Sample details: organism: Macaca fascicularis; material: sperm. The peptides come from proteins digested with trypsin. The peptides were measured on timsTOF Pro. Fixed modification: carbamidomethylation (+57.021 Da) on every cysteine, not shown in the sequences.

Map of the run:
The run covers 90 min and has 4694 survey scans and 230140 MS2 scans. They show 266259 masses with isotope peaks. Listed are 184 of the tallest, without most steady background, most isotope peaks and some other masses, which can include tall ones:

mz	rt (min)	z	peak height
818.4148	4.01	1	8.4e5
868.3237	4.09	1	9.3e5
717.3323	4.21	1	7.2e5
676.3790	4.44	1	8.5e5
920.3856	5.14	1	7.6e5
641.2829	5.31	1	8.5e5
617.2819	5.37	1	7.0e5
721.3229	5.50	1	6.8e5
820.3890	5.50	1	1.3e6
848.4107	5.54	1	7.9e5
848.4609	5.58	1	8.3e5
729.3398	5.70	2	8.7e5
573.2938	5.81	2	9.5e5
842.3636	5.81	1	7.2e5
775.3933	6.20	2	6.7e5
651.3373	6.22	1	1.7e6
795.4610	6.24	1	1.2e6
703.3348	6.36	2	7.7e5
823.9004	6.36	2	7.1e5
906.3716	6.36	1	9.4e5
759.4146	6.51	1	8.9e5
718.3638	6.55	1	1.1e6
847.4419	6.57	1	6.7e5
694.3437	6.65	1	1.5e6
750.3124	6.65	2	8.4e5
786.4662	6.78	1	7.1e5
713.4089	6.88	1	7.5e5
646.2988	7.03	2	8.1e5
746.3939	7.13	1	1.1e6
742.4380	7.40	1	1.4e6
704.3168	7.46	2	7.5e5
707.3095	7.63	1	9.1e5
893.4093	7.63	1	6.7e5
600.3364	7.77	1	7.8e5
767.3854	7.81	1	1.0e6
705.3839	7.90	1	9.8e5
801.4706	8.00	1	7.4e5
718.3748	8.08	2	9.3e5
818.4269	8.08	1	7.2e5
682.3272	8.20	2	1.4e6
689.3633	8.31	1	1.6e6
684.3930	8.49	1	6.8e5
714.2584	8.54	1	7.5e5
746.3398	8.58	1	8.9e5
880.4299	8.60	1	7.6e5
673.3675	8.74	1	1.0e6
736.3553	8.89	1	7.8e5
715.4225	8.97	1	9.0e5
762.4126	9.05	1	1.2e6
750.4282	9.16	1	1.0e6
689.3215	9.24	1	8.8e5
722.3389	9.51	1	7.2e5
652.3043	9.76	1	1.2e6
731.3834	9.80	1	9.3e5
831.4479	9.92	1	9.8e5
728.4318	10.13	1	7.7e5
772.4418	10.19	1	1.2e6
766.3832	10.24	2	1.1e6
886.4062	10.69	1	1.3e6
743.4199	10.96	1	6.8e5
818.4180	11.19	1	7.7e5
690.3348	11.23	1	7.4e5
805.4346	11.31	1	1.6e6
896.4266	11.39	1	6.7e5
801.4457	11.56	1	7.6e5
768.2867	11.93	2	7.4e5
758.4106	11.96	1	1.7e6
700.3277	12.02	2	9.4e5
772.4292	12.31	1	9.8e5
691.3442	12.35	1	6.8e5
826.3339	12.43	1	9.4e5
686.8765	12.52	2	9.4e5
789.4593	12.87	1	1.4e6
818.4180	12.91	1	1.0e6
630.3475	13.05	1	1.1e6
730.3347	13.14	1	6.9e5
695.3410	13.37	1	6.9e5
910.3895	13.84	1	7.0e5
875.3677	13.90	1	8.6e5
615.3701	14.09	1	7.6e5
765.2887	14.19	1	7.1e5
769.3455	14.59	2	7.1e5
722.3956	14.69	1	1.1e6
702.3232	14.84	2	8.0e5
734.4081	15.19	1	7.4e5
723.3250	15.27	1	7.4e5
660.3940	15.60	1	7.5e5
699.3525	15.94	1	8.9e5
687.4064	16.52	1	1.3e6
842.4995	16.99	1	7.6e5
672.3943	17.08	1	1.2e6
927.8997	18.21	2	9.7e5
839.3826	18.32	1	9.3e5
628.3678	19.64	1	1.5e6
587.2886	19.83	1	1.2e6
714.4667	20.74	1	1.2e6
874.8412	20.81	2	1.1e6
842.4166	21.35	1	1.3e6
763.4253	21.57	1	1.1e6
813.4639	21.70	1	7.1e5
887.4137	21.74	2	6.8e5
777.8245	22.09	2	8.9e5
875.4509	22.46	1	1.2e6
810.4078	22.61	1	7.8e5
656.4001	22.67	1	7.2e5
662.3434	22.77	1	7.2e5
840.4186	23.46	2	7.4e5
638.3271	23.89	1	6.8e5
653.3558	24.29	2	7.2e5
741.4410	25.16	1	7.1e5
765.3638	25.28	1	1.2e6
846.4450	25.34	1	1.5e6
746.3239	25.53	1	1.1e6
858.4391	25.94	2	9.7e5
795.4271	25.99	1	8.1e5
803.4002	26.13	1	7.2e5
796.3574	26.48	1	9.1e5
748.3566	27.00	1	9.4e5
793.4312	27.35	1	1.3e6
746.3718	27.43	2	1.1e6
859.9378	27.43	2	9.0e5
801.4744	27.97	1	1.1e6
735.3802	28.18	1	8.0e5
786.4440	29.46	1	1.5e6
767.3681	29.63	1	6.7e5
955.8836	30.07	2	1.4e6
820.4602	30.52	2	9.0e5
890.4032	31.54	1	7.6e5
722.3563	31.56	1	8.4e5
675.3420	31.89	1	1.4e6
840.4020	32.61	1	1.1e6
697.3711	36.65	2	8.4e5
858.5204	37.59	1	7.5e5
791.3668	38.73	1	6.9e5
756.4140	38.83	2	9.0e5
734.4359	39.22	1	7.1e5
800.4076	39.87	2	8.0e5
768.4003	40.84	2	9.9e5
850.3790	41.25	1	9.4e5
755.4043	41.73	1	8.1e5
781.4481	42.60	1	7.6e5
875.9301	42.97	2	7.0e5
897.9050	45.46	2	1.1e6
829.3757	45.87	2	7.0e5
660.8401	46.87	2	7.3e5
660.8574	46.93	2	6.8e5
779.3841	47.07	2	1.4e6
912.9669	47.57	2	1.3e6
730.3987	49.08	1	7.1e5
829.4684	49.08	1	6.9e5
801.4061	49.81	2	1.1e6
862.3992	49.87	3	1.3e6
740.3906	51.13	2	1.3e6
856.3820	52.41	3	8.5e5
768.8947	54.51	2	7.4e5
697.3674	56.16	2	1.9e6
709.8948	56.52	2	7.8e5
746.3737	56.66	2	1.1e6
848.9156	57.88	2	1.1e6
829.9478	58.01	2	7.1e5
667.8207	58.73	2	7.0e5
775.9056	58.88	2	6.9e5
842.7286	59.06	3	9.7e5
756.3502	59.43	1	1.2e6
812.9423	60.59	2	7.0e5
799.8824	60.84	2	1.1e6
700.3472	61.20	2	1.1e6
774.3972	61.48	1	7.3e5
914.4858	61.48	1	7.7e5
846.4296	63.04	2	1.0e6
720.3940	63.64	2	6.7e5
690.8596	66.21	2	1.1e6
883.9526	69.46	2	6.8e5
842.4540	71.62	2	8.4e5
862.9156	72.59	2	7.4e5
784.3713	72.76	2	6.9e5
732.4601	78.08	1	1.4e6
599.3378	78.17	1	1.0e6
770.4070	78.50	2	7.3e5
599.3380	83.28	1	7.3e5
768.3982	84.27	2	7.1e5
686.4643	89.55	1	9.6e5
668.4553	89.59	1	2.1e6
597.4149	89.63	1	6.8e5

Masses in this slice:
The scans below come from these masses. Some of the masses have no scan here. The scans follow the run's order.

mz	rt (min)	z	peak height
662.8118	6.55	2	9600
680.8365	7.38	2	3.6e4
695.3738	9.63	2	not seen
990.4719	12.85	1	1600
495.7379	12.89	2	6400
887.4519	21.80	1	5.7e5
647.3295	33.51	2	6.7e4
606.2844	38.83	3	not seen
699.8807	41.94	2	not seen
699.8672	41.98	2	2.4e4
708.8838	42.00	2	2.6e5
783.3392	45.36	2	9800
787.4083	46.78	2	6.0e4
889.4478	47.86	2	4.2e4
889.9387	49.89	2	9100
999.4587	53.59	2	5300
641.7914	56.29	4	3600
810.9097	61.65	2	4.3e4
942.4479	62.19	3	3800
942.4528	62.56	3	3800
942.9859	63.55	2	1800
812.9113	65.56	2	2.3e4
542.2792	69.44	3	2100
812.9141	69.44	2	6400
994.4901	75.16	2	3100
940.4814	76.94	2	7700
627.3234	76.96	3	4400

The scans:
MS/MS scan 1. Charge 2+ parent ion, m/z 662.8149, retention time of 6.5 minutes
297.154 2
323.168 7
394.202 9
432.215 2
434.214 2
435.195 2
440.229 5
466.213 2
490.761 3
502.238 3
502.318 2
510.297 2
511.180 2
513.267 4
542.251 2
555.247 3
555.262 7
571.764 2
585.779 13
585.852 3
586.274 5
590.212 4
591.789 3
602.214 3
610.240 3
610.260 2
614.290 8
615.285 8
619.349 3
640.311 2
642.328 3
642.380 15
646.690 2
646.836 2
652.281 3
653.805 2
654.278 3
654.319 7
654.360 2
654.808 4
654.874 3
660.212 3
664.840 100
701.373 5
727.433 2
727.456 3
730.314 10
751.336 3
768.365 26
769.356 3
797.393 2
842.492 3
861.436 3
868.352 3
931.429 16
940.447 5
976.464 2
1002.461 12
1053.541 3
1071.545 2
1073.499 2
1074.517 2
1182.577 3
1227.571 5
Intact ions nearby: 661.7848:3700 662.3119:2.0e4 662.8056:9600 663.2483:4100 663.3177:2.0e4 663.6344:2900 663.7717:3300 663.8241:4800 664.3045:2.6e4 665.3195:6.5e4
Labelled peaks:
* 297.154 = int. GPAA
* 323.168 = b4
* 394.202 = b5
* 440.229 = y3
* 466.213 = y7++
* 555.262 = y4
* 585.779 = y10++
* 614.290 = y11++
* 653.805 = prec-H2O++
* 654.278 = b7-NH3
* 654.319 = y5
* 751.336 = y6-NH3
* 768.365 = y6
* 931.429 = y7
* 1002.461 = y8
* 1073.499 = y9
* 1227.571 = y11
Likeliest peptide: PGPAAYNVDQHR, confident, 99%

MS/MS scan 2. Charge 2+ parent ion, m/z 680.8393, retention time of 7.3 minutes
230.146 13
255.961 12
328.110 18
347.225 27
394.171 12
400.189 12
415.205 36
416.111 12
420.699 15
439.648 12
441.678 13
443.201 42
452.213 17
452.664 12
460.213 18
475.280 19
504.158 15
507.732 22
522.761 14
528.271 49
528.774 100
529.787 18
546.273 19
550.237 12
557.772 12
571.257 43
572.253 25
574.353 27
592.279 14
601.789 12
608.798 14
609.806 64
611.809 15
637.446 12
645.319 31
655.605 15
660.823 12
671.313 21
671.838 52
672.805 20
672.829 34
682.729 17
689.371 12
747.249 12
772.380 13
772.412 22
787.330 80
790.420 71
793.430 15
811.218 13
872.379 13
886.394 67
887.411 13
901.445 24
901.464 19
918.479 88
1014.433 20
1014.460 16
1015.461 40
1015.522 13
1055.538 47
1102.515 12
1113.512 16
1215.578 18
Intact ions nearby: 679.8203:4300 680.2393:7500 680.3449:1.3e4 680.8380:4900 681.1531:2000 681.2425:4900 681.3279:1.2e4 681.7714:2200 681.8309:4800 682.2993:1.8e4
Labelled peaks:
* 230.146 = y2-H2O
* 347.225 = y3
* 394.171 = b7++
* 415.205 = a4
* 443.201 = b4
* 475.280 = y4
* 507.732 = b9++
* 528.271 = y9++
* 571.257 = b5
* 574.353 = y5
* 609.806 = y10++
* 645.319 = y11++
* 671.838 = prec-H2O++
* 689.371 = y6
* 772.412 = y7-H2O
* 787.330 = b7
* 790.420 = y7
* 886.394 = b8
* 901.464 = y8-NH3
* 918.479 = y8
* 1014.460 = b9
* 1055.538 = y9
* 1113.512 = b10
Likeliest peptide: AAYHQTDVQVTK, confident, 99%

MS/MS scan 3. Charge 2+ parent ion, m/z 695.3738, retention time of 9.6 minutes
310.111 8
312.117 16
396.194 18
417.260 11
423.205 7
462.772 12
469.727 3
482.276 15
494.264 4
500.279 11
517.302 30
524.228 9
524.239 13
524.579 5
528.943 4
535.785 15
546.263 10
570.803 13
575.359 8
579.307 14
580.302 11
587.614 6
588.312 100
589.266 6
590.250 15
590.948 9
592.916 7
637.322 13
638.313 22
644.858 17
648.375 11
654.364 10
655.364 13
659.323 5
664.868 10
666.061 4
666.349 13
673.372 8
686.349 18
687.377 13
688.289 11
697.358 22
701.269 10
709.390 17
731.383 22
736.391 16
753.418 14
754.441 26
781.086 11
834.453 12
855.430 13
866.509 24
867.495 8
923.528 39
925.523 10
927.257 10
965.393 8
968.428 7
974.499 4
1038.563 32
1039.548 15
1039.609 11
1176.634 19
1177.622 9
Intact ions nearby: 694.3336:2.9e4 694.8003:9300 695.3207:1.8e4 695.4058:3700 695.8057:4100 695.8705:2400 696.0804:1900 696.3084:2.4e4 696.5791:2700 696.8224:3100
Labelled peaks:
* 310.111 = int. HDG
* 500.279 = y4-NH3
* 517.302 = y4
* 524.239 = b5
* 579.307 = y10-H2O++
* 588.312 = y10++
* 637.322 = b6
* 644.858 = y11++
* 654.364 = y5
* 736.391 = b7
* 753.418 = y6
* 855.430 = b8-H2O
* 866.509 = y7
* 923.528 = y8
* 974.499 = b9
* 1038.563 = y9
Likeliest peptide: TIHDGIVHTIQR, confident, 99%

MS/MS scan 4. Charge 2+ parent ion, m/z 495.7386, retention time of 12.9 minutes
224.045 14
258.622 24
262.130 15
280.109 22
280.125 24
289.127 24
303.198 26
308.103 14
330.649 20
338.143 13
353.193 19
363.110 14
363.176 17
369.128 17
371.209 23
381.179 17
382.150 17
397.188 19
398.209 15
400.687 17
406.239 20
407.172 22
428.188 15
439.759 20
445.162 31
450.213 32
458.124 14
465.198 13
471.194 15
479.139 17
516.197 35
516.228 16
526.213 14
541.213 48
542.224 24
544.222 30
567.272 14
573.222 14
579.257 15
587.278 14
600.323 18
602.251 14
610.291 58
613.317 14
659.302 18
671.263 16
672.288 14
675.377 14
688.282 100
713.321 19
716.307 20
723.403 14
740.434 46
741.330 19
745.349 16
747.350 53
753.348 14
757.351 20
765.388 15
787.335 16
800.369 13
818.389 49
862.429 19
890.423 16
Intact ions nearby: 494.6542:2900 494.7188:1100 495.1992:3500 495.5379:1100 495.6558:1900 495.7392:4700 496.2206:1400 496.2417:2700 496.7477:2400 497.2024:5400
Labelled peaks:
* 303.198 = y3
* 363.176 = b4-H2O
* 369.128 = int. AHC
* 381.179 = b4
* 407.172 = int. CFV
* 445.162 = int. HCF
* 516.197 = int. AHCF
* 541.213 = b5
* 610.291 = y5
* 688.282 = b6
* 747.350 = y6
* 787.335 = b7
* 818.389 = y7
Likeliest peptide: TAAHCFVGK, confident, 99%

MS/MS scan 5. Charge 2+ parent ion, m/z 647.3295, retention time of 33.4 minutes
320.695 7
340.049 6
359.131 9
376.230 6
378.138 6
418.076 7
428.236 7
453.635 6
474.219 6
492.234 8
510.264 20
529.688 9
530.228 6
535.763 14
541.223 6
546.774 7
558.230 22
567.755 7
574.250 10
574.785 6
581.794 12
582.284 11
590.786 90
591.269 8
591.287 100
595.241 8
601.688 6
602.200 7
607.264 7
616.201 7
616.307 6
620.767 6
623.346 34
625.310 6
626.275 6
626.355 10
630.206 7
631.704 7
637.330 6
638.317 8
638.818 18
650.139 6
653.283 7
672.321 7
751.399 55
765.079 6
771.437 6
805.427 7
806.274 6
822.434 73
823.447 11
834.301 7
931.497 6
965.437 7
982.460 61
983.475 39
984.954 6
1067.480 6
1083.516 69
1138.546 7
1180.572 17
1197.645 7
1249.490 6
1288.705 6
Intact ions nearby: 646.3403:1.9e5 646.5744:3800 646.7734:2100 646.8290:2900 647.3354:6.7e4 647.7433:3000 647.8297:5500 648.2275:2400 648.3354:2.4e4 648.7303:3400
Labelled peaks:
* 510.264 = y4
* 558.230 = int. PTCAQ
* 581.794 = y10-H2O++
* 582.284 = y10-NH3++
* 590.786 = y10++
* 591.287 = y10++ isotope
* 623.346 = y5
* 638.317 = prec-H2O++
* 638.818 = prec-NH3++
* 751.399 = y6
* 805.427 = y7-NH3
* 822.434 = y7
* 965.437 = y8-NH3
* 982.460 = y8
* 1083.516 = y9
* 1180.572 = y10
Likeliest peptide: IPTCAQLFTSR, confident, 99%

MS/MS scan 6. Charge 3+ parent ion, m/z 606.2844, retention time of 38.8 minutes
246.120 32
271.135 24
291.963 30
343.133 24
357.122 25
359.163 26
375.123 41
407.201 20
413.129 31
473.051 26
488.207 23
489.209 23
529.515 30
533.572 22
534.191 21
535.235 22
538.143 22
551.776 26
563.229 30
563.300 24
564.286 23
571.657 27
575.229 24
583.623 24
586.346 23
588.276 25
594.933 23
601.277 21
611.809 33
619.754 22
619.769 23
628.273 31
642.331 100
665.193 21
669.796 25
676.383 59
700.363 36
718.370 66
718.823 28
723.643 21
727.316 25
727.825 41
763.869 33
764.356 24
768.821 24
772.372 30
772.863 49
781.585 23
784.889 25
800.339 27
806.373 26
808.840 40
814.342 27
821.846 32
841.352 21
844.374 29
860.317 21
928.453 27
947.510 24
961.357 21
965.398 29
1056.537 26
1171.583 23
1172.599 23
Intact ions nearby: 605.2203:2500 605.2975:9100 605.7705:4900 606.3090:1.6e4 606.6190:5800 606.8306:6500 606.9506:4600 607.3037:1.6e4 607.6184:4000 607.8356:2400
Labelled peaks:
* 563.300 = y5
* 642.331 = y11++
* 676.383 = y6
* 727.316 = b12-NH3++
* 763.869 = y13-NH3++
* 772.372 = y13++
* 1056.537 = y9
Likeliest peptide: CLEMNLQDHIESISK, probable, 90%

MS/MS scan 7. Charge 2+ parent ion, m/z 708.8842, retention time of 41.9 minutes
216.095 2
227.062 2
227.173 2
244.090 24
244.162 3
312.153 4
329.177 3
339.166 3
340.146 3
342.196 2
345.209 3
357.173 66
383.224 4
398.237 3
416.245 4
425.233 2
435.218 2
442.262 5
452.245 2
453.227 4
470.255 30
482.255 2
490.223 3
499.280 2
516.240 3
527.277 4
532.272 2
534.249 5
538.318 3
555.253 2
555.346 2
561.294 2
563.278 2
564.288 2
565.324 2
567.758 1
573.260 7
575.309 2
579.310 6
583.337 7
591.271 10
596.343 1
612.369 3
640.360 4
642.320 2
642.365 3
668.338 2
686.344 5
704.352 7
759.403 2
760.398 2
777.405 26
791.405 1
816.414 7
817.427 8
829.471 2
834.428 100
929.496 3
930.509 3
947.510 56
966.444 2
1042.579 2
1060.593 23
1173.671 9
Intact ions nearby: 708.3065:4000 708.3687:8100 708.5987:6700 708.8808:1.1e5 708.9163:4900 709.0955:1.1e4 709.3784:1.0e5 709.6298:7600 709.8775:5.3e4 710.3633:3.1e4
Labelled peaks:
* 216.095 = a2
* 227.062 = b2-NH3
* 227.173 = int. LL
* 244.090 = b2
* 244.162 = y2
* 329.177 = a3
* 339.166 = b3-H2O
* 340.146 = b3-NH3
* 345.209 = y3
* 357.173 = b3
* 398.237 = y4-H2O
* 416.245 = y4
* 442.262 = a4
* 452.245 = b4-H2O
* 453.227 = b4-NH3
* 470.255 = b4
* 534.249 = int. PTYAT
* 555.346 = a5
* 561.294 = y5-H2O
* 565.324 = b5-H2O
* 579.310 = y5
* 583.337 = b5
* 640.360 = b6
* 642.365 = y12-H2O++
* 777.405 = y7
* 816.414 = y8-H2O
* 834.428 = y8
* 929.496 = y9-H2O
* 947.510 = y9
* 1042.579 = y10-H2O
* 1060.593 = y10
* 1173.671 = y11
Likeliest peptide: DQLLLGPTYATPK, confident, 99%

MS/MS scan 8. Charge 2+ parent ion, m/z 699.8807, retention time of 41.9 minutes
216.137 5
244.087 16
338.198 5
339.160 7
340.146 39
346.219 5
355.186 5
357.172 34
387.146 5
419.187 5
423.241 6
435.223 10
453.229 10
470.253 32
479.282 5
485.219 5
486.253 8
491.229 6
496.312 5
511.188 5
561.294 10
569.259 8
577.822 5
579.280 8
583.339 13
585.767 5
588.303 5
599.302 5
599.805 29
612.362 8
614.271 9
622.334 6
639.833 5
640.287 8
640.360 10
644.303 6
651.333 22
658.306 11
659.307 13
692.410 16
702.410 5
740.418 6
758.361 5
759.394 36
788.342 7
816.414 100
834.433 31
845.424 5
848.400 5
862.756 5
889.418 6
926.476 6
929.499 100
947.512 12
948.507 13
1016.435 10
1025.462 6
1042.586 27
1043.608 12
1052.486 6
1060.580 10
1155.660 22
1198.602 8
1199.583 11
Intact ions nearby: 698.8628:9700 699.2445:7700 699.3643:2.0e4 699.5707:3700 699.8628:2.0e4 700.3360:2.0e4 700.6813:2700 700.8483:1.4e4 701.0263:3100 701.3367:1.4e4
Against scan 7, this peptide measures about 18.01 Da lighter. The peaks in common include scan 7's b2, b3, b4, b5 and b6. Moved by the same mass: that scan's y5 to 561.294, y7 to 759.394, y8 to 816.414, y9 to 929.499, y10 to 1042.586.
Labelled peaks:
* 244.087 = b2
* 339.160 = b3-H2O
* 340.146 = b3-NH3
* 357.172 = b3
* 419.187 = int. GPTY
* 453.229 = b4-NH3
* 470.253 = b4
* 561.294 = y5
* 583.339 = b5
* 612.362 = a6
* 640.360 = b6
* 759.394 = y7
* 816.414 = y8
* 929.499 = y9
* 1042.586 = y10
* 1155.660 = y11
Likeliest peptide: DQLLLGPTYAT(-h2o)PK, likely, 75%; alternatively DQLLLGPT(-h2o)YATPK, unlikely, 10%

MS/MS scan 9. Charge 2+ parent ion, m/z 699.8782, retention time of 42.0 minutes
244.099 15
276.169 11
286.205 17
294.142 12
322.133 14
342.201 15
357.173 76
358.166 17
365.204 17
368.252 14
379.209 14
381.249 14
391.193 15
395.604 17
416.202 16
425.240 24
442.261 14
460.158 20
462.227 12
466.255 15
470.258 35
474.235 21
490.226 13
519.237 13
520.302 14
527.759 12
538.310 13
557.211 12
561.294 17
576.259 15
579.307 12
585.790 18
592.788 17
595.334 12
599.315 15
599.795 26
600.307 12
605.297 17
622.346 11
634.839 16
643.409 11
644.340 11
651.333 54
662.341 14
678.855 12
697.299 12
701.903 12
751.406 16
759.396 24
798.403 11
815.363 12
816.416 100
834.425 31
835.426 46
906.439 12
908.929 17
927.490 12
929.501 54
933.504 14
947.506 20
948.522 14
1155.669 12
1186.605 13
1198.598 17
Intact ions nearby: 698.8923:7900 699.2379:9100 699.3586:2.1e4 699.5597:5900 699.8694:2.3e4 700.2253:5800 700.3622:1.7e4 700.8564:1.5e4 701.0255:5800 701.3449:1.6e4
Relative to scan 7, the neutral mass is about 18.01 Da lighter. The peaks in common include that scan's b3, b4 and y5. Moved by the same mass: scan 7's y7 to 759.396, y8 to 816.416, y9 to 929.501, y11 to 1155.669.
Labelled peaks:
* 357.173 = b3
* 442.261 = a4
* 470.258 = b4
* 561.294 = y5-H2O
* 579.307 = y5
* 622.346 = b6-H2O
* 644.340 = y6-H2O
* 662.341 = y6
* 759.396 = y7
* 798.403 = y8-H2O
* 816.416 = y8
* 929.501 = y9
* 1155.669 = y11
Likeliest peptide: DQLLLGPT(-h2o)YATPK, likely, 65%; alternatively DQLLLGPTYAT(-h2o)PK, unlikely, 25%

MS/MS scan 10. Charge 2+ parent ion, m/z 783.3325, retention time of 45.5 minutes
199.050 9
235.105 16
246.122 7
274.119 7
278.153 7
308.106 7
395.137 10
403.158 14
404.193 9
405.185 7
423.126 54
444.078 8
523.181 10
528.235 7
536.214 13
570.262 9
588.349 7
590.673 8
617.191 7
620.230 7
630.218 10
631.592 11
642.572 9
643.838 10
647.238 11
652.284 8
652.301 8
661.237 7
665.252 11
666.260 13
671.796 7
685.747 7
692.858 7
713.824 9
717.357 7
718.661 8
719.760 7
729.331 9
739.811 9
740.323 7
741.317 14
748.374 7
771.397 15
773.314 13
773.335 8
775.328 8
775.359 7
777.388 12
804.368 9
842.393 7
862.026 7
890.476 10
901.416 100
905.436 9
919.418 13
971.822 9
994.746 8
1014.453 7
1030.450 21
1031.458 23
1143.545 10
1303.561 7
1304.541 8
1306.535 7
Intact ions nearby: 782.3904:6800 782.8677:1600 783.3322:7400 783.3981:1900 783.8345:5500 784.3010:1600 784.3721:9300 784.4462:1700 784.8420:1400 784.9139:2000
Labelled peaks:
* 308.106 = b2
* 395.137 = a3
* 423.126 = b3
* 536.214 = b4
* 647.238 = b5-H2O
* 665.252 = b5
* 773.335 = y5
* 775.359 = b6-H2O
* 901.416 = y6
* 1030.450 = y7
* 1031.458 = y7 isotope
* 1143.545 = y8
Likeliest peptide: CFDIEKQY(ph)LNR, probable, 95%

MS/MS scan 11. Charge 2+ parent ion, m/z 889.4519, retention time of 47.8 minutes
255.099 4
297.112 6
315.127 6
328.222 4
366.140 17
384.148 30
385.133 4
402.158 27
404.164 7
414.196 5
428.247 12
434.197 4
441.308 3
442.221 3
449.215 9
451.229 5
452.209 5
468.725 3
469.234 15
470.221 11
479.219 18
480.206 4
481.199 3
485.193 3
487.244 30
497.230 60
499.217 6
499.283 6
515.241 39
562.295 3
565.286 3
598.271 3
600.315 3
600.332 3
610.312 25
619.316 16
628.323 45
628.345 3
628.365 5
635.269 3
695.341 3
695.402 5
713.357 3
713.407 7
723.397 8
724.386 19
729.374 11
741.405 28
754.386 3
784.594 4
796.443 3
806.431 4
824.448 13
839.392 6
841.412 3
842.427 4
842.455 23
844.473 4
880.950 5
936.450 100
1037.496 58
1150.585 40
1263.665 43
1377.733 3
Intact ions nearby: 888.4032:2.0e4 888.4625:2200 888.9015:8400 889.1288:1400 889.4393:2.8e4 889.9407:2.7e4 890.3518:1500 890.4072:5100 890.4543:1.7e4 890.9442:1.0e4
Labelled peaks:
* 297.112 = b3-H2O
* 315.127 = b3
* 328.222 = int. IIT
* 384.148 = b4-H2O
* 385.133 = b4-NH3
* 402.158 = b4
* 428.247 = int. NSII
* 449.215 = y4
* 468.725 = y9++
* 487.244 = a5
* 497.230 = b5-H2O
* 515.241 = b5
* 562.295 = y5
* 600.332 = a6
* 610.312 = b6-H2O
* 619.316 = y6
* 628.323 = b6
* 713.407 = a7
* 723.397 = b7-H2O
* 724.386 = b7-NH3
* 741.405 = b7
* 824.448 = b8-H2O
* 839.392 = y8
* 842.455 = b8
* 936.450 = y9
* 1037.496 = y10
* 1150.585 = y11
* 1263.665 = y12
Likeliest peptide: EANSIIITPGYGLCAAK, confident, 99%

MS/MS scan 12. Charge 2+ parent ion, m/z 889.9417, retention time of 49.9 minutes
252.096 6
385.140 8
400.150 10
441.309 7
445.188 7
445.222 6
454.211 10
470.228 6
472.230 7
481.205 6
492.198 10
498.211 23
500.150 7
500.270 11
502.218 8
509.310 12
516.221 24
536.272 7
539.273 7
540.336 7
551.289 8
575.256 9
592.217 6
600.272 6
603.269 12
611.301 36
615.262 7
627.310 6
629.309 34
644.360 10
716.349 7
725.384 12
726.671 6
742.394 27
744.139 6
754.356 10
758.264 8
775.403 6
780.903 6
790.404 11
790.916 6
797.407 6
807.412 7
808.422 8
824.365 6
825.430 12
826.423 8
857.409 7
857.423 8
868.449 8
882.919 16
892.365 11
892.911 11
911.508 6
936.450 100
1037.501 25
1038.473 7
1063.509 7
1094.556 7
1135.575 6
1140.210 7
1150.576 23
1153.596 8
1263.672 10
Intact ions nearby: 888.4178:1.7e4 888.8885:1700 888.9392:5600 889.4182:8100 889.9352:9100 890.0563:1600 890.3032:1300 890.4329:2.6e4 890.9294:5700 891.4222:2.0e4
Compared with scan 11, this peptide measures about 0.98 Da heavier. Recurring here: that scan's y9, y10, y11 and y12. Shifted by that mass: scan 11's b5 to 516.221, b6 to 629.309, b7 to 742.394.
Labelled peaks:
* 385.140 = b4-H2O
* 498.211 = b5-H2O
* 516.221 = b5
* 611.301 = b6-H2O
* 629.309 = b6
* 725.384 = b7-NH3
* 742.394 = b7
* 780.903 = y15-H2O++
* 825.430 = y16++
* 826.423 = b8-NH3
* 936.450 = y9
* 1037.501 = y10
* 1150.576 = y11
* 1263.672 = y12
Likeliest peptide: EAN(deam)SIIITPGYGLCAAK, likely, 65%

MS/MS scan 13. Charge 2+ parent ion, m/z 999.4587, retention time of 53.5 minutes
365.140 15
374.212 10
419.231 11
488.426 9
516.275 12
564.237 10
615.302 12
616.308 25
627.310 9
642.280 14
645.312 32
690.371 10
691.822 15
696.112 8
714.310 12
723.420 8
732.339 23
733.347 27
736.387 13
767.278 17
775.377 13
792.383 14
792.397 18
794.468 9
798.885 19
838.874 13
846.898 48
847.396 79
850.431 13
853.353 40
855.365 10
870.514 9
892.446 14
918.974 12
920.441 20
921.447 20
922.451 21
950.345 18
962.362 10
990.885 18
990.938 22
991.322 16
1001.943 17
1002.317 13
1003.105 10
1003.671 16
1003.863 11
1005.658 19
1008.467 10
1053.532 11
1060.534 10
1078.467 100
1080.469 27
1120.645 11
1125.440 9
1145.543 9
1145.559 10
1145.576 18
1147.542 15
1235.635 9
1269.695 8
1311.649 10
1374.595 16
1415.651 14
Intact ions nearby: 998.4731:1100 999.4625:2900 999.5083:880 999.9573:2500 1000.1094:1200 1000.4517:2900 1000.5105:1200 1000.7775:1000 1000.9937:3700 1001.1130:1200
Labelled peaks:
* 516.275 = b5
* 615.302 = int. PLEFQ
* 627.310 = b6-H2O
* 645.312 = b6
* 792.397 = b7
* 846.898 = y14++
* 847.396 = y14++ isotope
* 853.353 = y7
* 892.446 = a8
* 920.441 = b8
* 921.447 = b8 isotope
* 922.451 = b8 2nd isotope
* 990.938 = prec-NH3++
* 1078.467 = y9
* 1145.559 = b10
Likeliest peptide: TGFPLEFQPQPYSDESR, likely, 80%

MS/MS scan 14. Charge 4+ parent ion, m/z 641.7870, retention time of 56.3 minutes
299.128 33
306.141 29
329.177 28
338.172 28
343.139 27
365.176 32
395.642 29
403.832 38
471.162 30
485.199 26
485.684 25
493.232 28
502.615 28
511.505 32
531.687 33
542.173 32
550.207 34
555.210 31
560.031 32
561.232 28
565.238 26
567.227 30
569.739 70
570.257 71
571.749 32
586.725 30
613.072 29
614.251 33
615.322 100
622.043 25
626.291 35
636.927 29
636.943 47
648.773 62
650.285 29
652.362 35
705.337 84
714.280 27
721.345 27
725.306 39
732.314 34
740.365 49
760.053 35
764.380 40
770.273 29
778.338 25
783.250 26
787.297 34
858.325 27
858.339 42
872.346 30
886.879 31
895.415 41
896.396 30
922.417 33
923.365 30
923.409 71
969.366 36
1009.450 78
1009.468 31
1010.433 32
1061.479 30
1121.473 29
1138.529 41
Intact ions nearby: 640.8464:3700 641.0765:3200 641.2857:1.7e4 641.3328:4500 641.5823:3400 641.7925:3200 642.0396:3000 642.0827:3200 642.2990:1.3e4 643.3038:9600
Labelled peaks:
* 329.177 = int. LQS
* 343.139 = b3-H2O
* 471.162 = int. MSHD
* 567.227 = b5-H2O
* 569.739 = b11-H2O++
* 615.322 = y5
* 648.773 = b13-H2O++
* 725.306 = b20+++
* 740.365 = y13++
* 770.273 = b7-NH3
* 787.297 = b7
* 922.417 = y7
* 969.366 = b9-NH3
* 1009.468 = y8
* 1010.433 = b19-NH3++
Likeliest peptide: QTMSHDSQAVASALQSCFSHLMK, probable, 90%

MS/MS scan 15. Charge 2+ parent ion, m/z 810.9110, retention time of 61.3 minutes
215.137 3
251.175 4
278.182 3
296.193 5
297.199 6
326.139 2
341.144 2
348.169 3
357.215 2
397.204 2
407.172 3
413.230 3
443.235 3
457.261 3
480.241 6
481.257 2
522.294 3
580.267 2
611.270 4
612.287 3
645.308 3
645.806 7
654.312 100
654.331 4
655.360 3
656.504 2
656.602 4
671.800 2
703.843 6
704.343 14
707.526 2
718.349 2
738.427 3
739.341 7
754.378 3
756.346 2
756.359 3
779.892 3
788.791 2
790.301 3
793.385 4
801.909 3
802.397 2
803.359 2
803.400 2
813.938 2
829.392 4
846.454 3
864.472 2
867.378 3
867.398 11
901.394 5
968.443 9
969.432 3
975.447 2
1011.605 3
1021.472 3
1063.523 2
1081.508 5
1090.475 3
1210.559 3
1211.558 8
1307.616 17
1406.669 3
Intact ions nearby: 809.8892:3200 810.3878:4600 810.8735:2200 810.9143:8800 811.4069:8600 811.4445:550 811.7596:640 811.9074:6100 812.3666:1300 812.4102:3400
Labelled peaks: -
Likeliest peptide: not identified

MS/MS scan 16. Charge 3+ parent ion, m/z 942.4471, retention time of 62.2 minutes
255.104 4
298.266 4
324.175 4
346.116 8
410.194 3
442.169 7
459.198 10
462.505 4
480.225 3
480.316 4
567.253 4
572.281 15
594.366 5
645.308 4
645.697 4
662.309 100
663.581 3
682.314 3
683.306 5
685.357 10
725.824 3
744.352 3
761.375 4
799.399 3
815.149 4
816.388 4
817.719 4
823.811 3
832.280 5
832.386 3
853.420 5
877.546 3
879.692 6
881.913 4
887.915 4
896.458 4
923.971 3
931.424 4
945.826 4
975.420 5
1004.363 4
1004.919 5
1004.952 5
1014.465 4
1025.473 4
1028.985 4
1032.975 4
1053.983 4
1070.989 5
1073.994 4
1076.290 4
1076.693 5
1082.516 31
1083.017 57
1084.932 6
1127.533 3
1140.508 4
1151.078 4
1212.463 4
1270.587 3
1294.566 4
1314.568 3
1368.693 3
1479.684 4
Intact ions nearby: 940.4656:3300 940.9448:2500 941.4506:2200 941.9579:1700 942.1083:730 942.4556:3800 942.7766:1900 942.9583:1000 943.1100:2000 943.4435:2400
Labelled peaks:
* 346.116 = b3
* 442.169 = b4-NH3
* 459.198 = b4
* 572.281 = b5
* 662.309 = y6
* 744.352 = y7-NH3
* 761.375 = y7
* 799.399 = b7
* 896.458 = b8
* 1032.975 = b18++
* 1070.989 = y19++
* 1073.994 = b19-NH3++
* 1082.516 = b19++
* 1083.017 = b19++ isotope
* 1127.533 = y20++
Likeliest peptide: NCAILINPQGPFSQCHQVVPPQSSF, probable, 90%

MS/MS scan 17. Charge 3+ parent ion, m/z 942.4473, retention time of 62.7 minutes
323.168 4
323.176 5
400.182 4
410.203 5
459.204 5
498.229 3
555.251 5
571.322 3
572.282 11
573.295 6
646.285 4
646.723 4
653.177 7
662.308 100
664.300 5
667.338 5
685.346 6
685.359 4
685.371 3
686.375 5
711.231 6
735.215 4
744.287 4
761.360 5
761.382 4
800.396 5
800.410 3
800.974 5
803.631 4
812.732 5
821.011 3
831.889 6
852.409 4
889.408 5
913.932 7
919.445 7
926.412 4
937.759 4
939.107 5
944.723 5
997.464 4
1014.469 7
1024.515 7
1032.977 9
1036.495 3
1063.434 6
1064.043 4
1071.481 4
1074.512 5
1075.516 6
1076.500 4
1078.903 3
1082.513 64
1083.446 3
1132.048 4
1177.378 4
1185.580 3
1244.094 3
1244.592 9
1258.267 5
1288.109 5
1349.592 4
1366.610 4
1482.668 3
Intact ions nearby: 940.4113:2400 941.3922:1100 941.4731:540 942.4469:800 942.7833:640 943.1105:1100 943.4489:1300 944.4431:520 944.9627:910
Same precursor as scan 16 and at about the same time. Shared peaks include scan 16's b4, b5, b18++, b19++, y6 and y7.
Labelled peaks:
* 323.168 = int. PPQ
* 400.182 = int. PQSS
* 410.203 = int. PPQS
* 459.204 = b4
* 555.251 = b5-NH3
* 572.282 = b5
* 662.308 = y6
* 685.371 = b6
* 761.382 = y7
* 919.445 = b16++
* 1024.515 = b9
* 1032.977 = b18++
* 1082.513 = b19++
* 1482.668 = y13-H2O
Likeliest peptide: NCAILINPQGPFSQCHQVVPPQSSF, probable, 90%

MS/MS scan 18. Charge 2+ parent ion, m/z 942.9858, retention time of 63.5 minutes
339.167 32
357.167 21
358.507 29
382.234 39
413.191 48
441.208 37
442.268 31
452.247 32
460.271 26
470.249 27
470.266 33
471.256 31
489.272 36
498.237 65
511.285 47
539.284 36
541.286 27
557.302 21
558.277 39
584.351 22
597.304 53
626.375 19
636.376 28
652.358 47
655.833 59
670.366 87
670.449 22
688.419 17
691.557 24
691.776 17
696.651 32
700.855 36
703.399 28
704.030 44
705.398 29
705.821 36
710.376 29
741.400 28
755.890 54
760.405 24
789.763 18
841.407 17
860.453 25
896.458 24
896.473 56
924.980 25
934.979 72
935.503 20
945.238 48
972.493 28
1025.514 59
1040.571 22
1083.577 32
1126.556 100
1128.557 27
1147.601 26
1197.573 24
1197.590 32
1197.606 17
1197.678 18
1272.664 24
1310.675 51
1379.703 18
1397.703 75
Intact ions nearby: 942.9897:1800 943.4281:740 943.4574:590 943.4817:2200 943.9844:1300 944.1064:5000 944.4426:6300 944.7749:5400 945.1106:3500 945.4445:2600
Labelled peaks:
* 357.167 = b4-H2O
* 441.208 = y3
* 470.266 = b5-H2O
* 498.237 = y4
* 557.302 = b6-H2O
* 597.304 = y5
* 655.833 = y11++
* 670.366 = b7-H2O
* 710.376 = y6
* 741.400 = b8-H2O
* 755.890 = y13++
* 860.453 = b9
* 896.473 = y7
* 1025.514 = y8
* 1126.556 = y9
* 1197.606 = y10
* 1310.675 = y11
* 1379.703 = y12-H2O
* 1397.703 = y12
Likeliest peptide: SISSISLATEWLVGEHR, confident, 99%

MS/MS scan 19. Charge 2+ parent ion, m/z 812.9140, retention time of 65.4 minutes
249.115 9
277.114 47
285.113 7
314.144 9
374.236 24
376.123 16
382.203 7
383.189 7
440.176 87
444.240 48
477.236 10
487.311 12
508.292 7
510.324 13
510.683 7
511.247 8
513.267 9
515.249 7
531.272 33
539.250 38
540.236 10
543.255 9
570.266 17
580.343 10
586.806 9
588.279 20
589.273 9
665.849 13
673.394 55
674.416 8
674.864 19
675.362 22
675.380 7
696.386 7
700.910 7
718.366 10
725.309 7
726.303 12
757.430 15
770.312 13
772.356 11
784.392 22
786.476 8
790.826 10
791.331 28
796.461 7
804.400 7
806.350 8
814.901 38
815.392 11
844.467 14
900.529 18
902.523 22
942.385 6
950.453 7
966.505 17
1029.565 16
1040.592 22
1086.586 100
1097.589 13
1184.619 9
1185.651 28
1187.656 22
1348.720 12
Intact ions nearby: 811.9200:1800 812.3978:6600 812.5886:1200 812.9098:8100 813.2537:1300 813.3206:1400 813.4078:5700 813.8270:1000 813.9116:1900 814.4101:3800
Labelled peaks:
* 277.114 = b2
* 374.236 = y4
* 440.176 = b3
* 487.311 = y5
* 539.250 = b4
* 543.255 = int. ENIW
* 665.849 = y12-H2O++
* 673.394 = y6
* 674.864 = y12++
* 675.362 = y12++ isotope
* 725.309 = b6
* 786.476 = y7
* 804.400 = prec-NH3++
* 900.529 = y8
* 1029.565 = y9
* 1086.586 = y10
* 1185.651 = y11
* 1348.720 = y12
Likeliest peptide: FEYVGENIWLGGIK, confident, 99%

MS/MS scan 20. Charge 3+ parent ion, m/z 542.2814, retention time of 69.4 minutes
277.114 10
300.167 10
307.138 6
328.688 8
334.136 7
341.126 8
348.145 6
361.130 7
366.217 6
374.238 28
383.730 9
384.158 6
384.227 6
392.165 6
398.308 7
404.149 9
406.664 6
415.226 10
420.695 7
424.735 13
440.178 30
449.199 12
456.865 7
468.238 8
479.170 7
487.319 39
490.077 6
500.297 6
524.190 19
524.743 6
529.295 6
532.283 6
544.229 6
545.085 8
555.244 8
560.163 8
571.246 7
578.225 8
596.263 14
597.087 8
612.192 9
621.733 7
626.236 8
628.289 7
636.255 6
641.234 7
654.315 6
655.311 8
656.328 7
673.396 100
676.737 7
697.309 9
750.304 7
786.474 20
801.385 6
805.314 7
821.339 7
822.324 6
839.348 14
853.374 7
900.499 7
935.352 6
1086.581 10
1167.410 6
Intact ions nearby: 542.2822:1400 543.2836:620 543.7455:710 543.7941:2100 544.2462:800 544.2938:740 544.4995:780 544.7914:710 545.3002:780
The same neutral mass as scan 19, in a different charge state, but 4 min later. Recurring here: scan 19's b2, b3, y4, y5, y6, y7 and y10.
Labelled peaks:
* 277.114 = b2
* 300.167 = int. IW
* 328.688 = y6-NH3++
* 374.238 = y4
* 440.178 = b3
* 449.199 = int. EYVG
* 487.319 = y5
* 596.263 = b5
* 673.396 = y6
* 786.474 = y7
* 821.339 = b7-H2O
* 822.324 = b7-NH3
* 839.348 = b7
* 1086.581 = y10
Likeliest peptide: FEYVGENIWLGGIK, confident, 99%

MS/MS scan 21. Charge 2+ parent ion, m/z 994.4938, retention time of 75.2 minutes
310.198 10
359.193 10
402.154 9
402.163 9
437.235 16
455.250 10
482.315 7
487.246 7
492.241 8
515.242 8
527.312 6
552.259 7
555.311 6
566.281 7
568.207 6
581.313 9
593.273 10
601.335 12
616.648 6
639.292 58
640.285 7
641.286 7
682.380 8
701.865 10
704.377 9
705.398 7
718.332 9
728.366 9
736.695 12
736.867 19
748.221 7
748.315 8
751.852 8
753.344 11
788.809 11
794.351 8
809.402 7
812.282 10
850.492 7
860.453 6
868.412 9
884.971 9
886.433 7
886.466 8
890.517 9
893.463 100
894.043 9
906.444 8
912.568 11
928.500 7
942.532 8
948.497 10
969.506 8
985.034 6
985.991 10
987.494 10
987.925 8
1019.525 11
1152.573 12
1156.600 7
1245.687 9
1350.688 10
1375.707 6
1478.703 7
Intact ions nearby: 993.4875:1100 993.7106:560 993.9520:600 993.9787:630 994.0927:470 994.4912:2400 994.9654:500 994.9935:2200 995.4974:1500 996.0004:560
Labelled peaks:
* 437.235 = int. PPIE
* 492.241 = b5-H2O
* 639.292 = b6
* 718.332 = b7-H2O
* 868.412 = y7
* 893.463 = y16++
* 906.444 = b9
* 985.991 = prec-NH3++
* 1019.525 = b10
Likeliest peptide: DSPPIEPGLLTAETFSWK, probable, 90%

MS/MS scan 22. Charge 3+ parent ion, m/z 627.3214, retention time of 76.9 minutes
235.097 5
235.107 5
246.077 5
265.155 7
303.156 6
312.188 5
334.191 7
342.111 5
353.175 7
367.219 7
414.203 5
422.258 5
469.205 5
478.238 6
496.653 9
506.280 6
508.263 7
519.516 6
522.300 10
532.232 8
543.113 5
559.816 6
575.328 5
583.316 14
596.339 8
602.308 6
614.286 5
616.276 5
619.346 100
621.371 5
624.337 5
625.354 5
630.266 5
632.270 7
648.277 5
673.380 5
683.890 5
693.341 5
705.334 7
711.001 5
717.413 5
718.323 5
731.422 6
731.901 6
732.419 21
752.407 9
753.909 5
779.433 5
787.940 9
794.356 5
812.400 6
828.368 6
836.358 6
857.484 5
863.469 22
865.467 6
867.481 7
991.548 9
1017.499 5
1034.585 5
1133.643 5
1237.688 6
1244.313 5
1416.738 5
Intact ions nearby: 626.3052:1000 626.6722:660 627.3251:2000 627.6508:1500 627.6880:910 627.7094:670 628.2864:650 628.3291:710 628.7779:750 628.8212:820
Labelled peaks:
* 235.107 = a2
* 312.188 = int. LPT
* 522.300 = y4
* 619.346 = y5
* 752.407 = y13++
* 828.368 = b8-H2O
* 863.469 = y7
* 1017.499 = b9
* 1034.585 = y8
* 1133.643 = y9
Likeliest peptide: DFNPTATVK(carb)MLPTFVR, possible, 40%

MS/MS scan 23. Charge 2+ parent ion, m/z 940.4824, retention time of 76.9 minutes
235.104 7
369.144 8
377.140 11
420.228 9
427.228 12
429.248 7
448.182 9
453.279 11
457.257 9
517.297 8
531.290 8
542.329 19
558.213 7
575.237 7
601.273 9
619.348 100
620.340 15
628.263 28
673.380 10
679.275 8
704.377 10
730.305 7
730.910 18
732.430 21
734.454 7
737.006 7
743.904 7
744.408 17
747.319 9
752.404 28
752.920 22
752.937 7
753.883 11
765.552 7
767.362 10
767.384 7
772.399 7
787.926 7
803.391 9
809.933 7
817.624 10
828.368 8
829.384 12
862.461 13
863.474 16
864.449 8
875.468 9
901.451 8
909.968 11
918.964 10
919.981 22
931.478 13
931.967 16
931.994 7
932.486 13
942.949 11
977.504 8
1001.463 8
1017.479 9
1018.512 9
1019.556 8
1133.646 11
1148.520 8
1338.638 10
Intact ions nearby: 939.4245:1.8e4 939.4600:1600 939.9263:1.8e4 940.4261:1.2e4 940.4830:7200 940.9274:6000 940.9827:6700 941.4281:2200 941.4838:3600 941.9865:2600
Labelled peaks:
* 235.104 = a2
* 377.140 = b3
* 558.213 = b5-NH3
* 575.237 = b5
* 619.348 = y5
* 628.263 = b6-H2O
* 732.430 = y6
* 743.904 = y13-NH3++
* 747.319 = b7
* 752.404 = y13++
* 828.368 = b8-H2O
* 863.474 = y7
* 931.478 = prec-H2O++
* 931.967 = prec-NH3++
* 1017.479 = b9
* 1133.646 = y9
* 1148.520 = b10
Likeliest peptide: DFNPTATVK(carb)MLPTFVR, possible, 40%

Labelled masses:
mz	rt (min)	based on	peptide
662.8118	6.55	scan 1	PGPAAYNVDQHR
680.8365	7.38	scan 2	AAYHQTDVQVTK
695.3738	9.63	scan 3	TIHDGIVHTIQR
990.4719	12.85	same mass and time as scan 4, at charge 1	TAAHCFVGK
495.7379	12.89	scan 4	TAAHCFVGK
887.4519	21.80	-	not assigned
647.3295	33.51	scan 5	IPTCAQLFTSR
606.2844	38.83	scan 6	CLEMNLQDHIESISK
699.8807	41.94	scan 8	DQLLLGPTYAT(-h2o)PK (site uncertain)
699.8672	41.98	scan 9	DQLLLGPT(-h2o)YATPK (site uncertain)
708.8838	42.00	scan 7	DQLLLGPTYATPK
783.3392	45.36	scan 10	CFDIEKQY(ph)LNR
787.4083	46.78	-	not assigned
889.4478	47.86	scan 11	EANSIIITPGYGLCAAK
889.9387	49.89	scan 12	EAN(deam)SIIITPGYGLCAAK (uncertain)
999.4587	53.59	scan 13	TGFPLEFQPQPYSDESR (uncertain)
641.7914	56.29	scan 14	QTMSHDSQAVASALQSCFSHLMK
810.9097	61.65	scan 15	not assigned
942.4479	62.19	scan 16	NCAILINPQGPFSQCHQVVPPQSSF
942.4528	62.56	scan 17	NCAILINPQGPFSQCHQVVPPQSSF
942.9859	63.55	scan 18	SISSISLATEWLVGEHR
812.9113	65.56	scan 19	FEYVGENIWLGGIK
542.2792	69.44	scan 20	FEYVGENIWLGGIK
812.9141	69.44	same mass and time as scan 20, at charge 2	FEYVGENIWLGGIK
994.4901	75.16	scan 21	DSPPIEPGLLTAETFSWK
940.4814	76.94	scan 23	DFNPTATVK(carb)MLPTFVR (only a guess)
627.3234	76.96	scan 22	DFNPTATVK(carb)MLPTFVR (only a guess)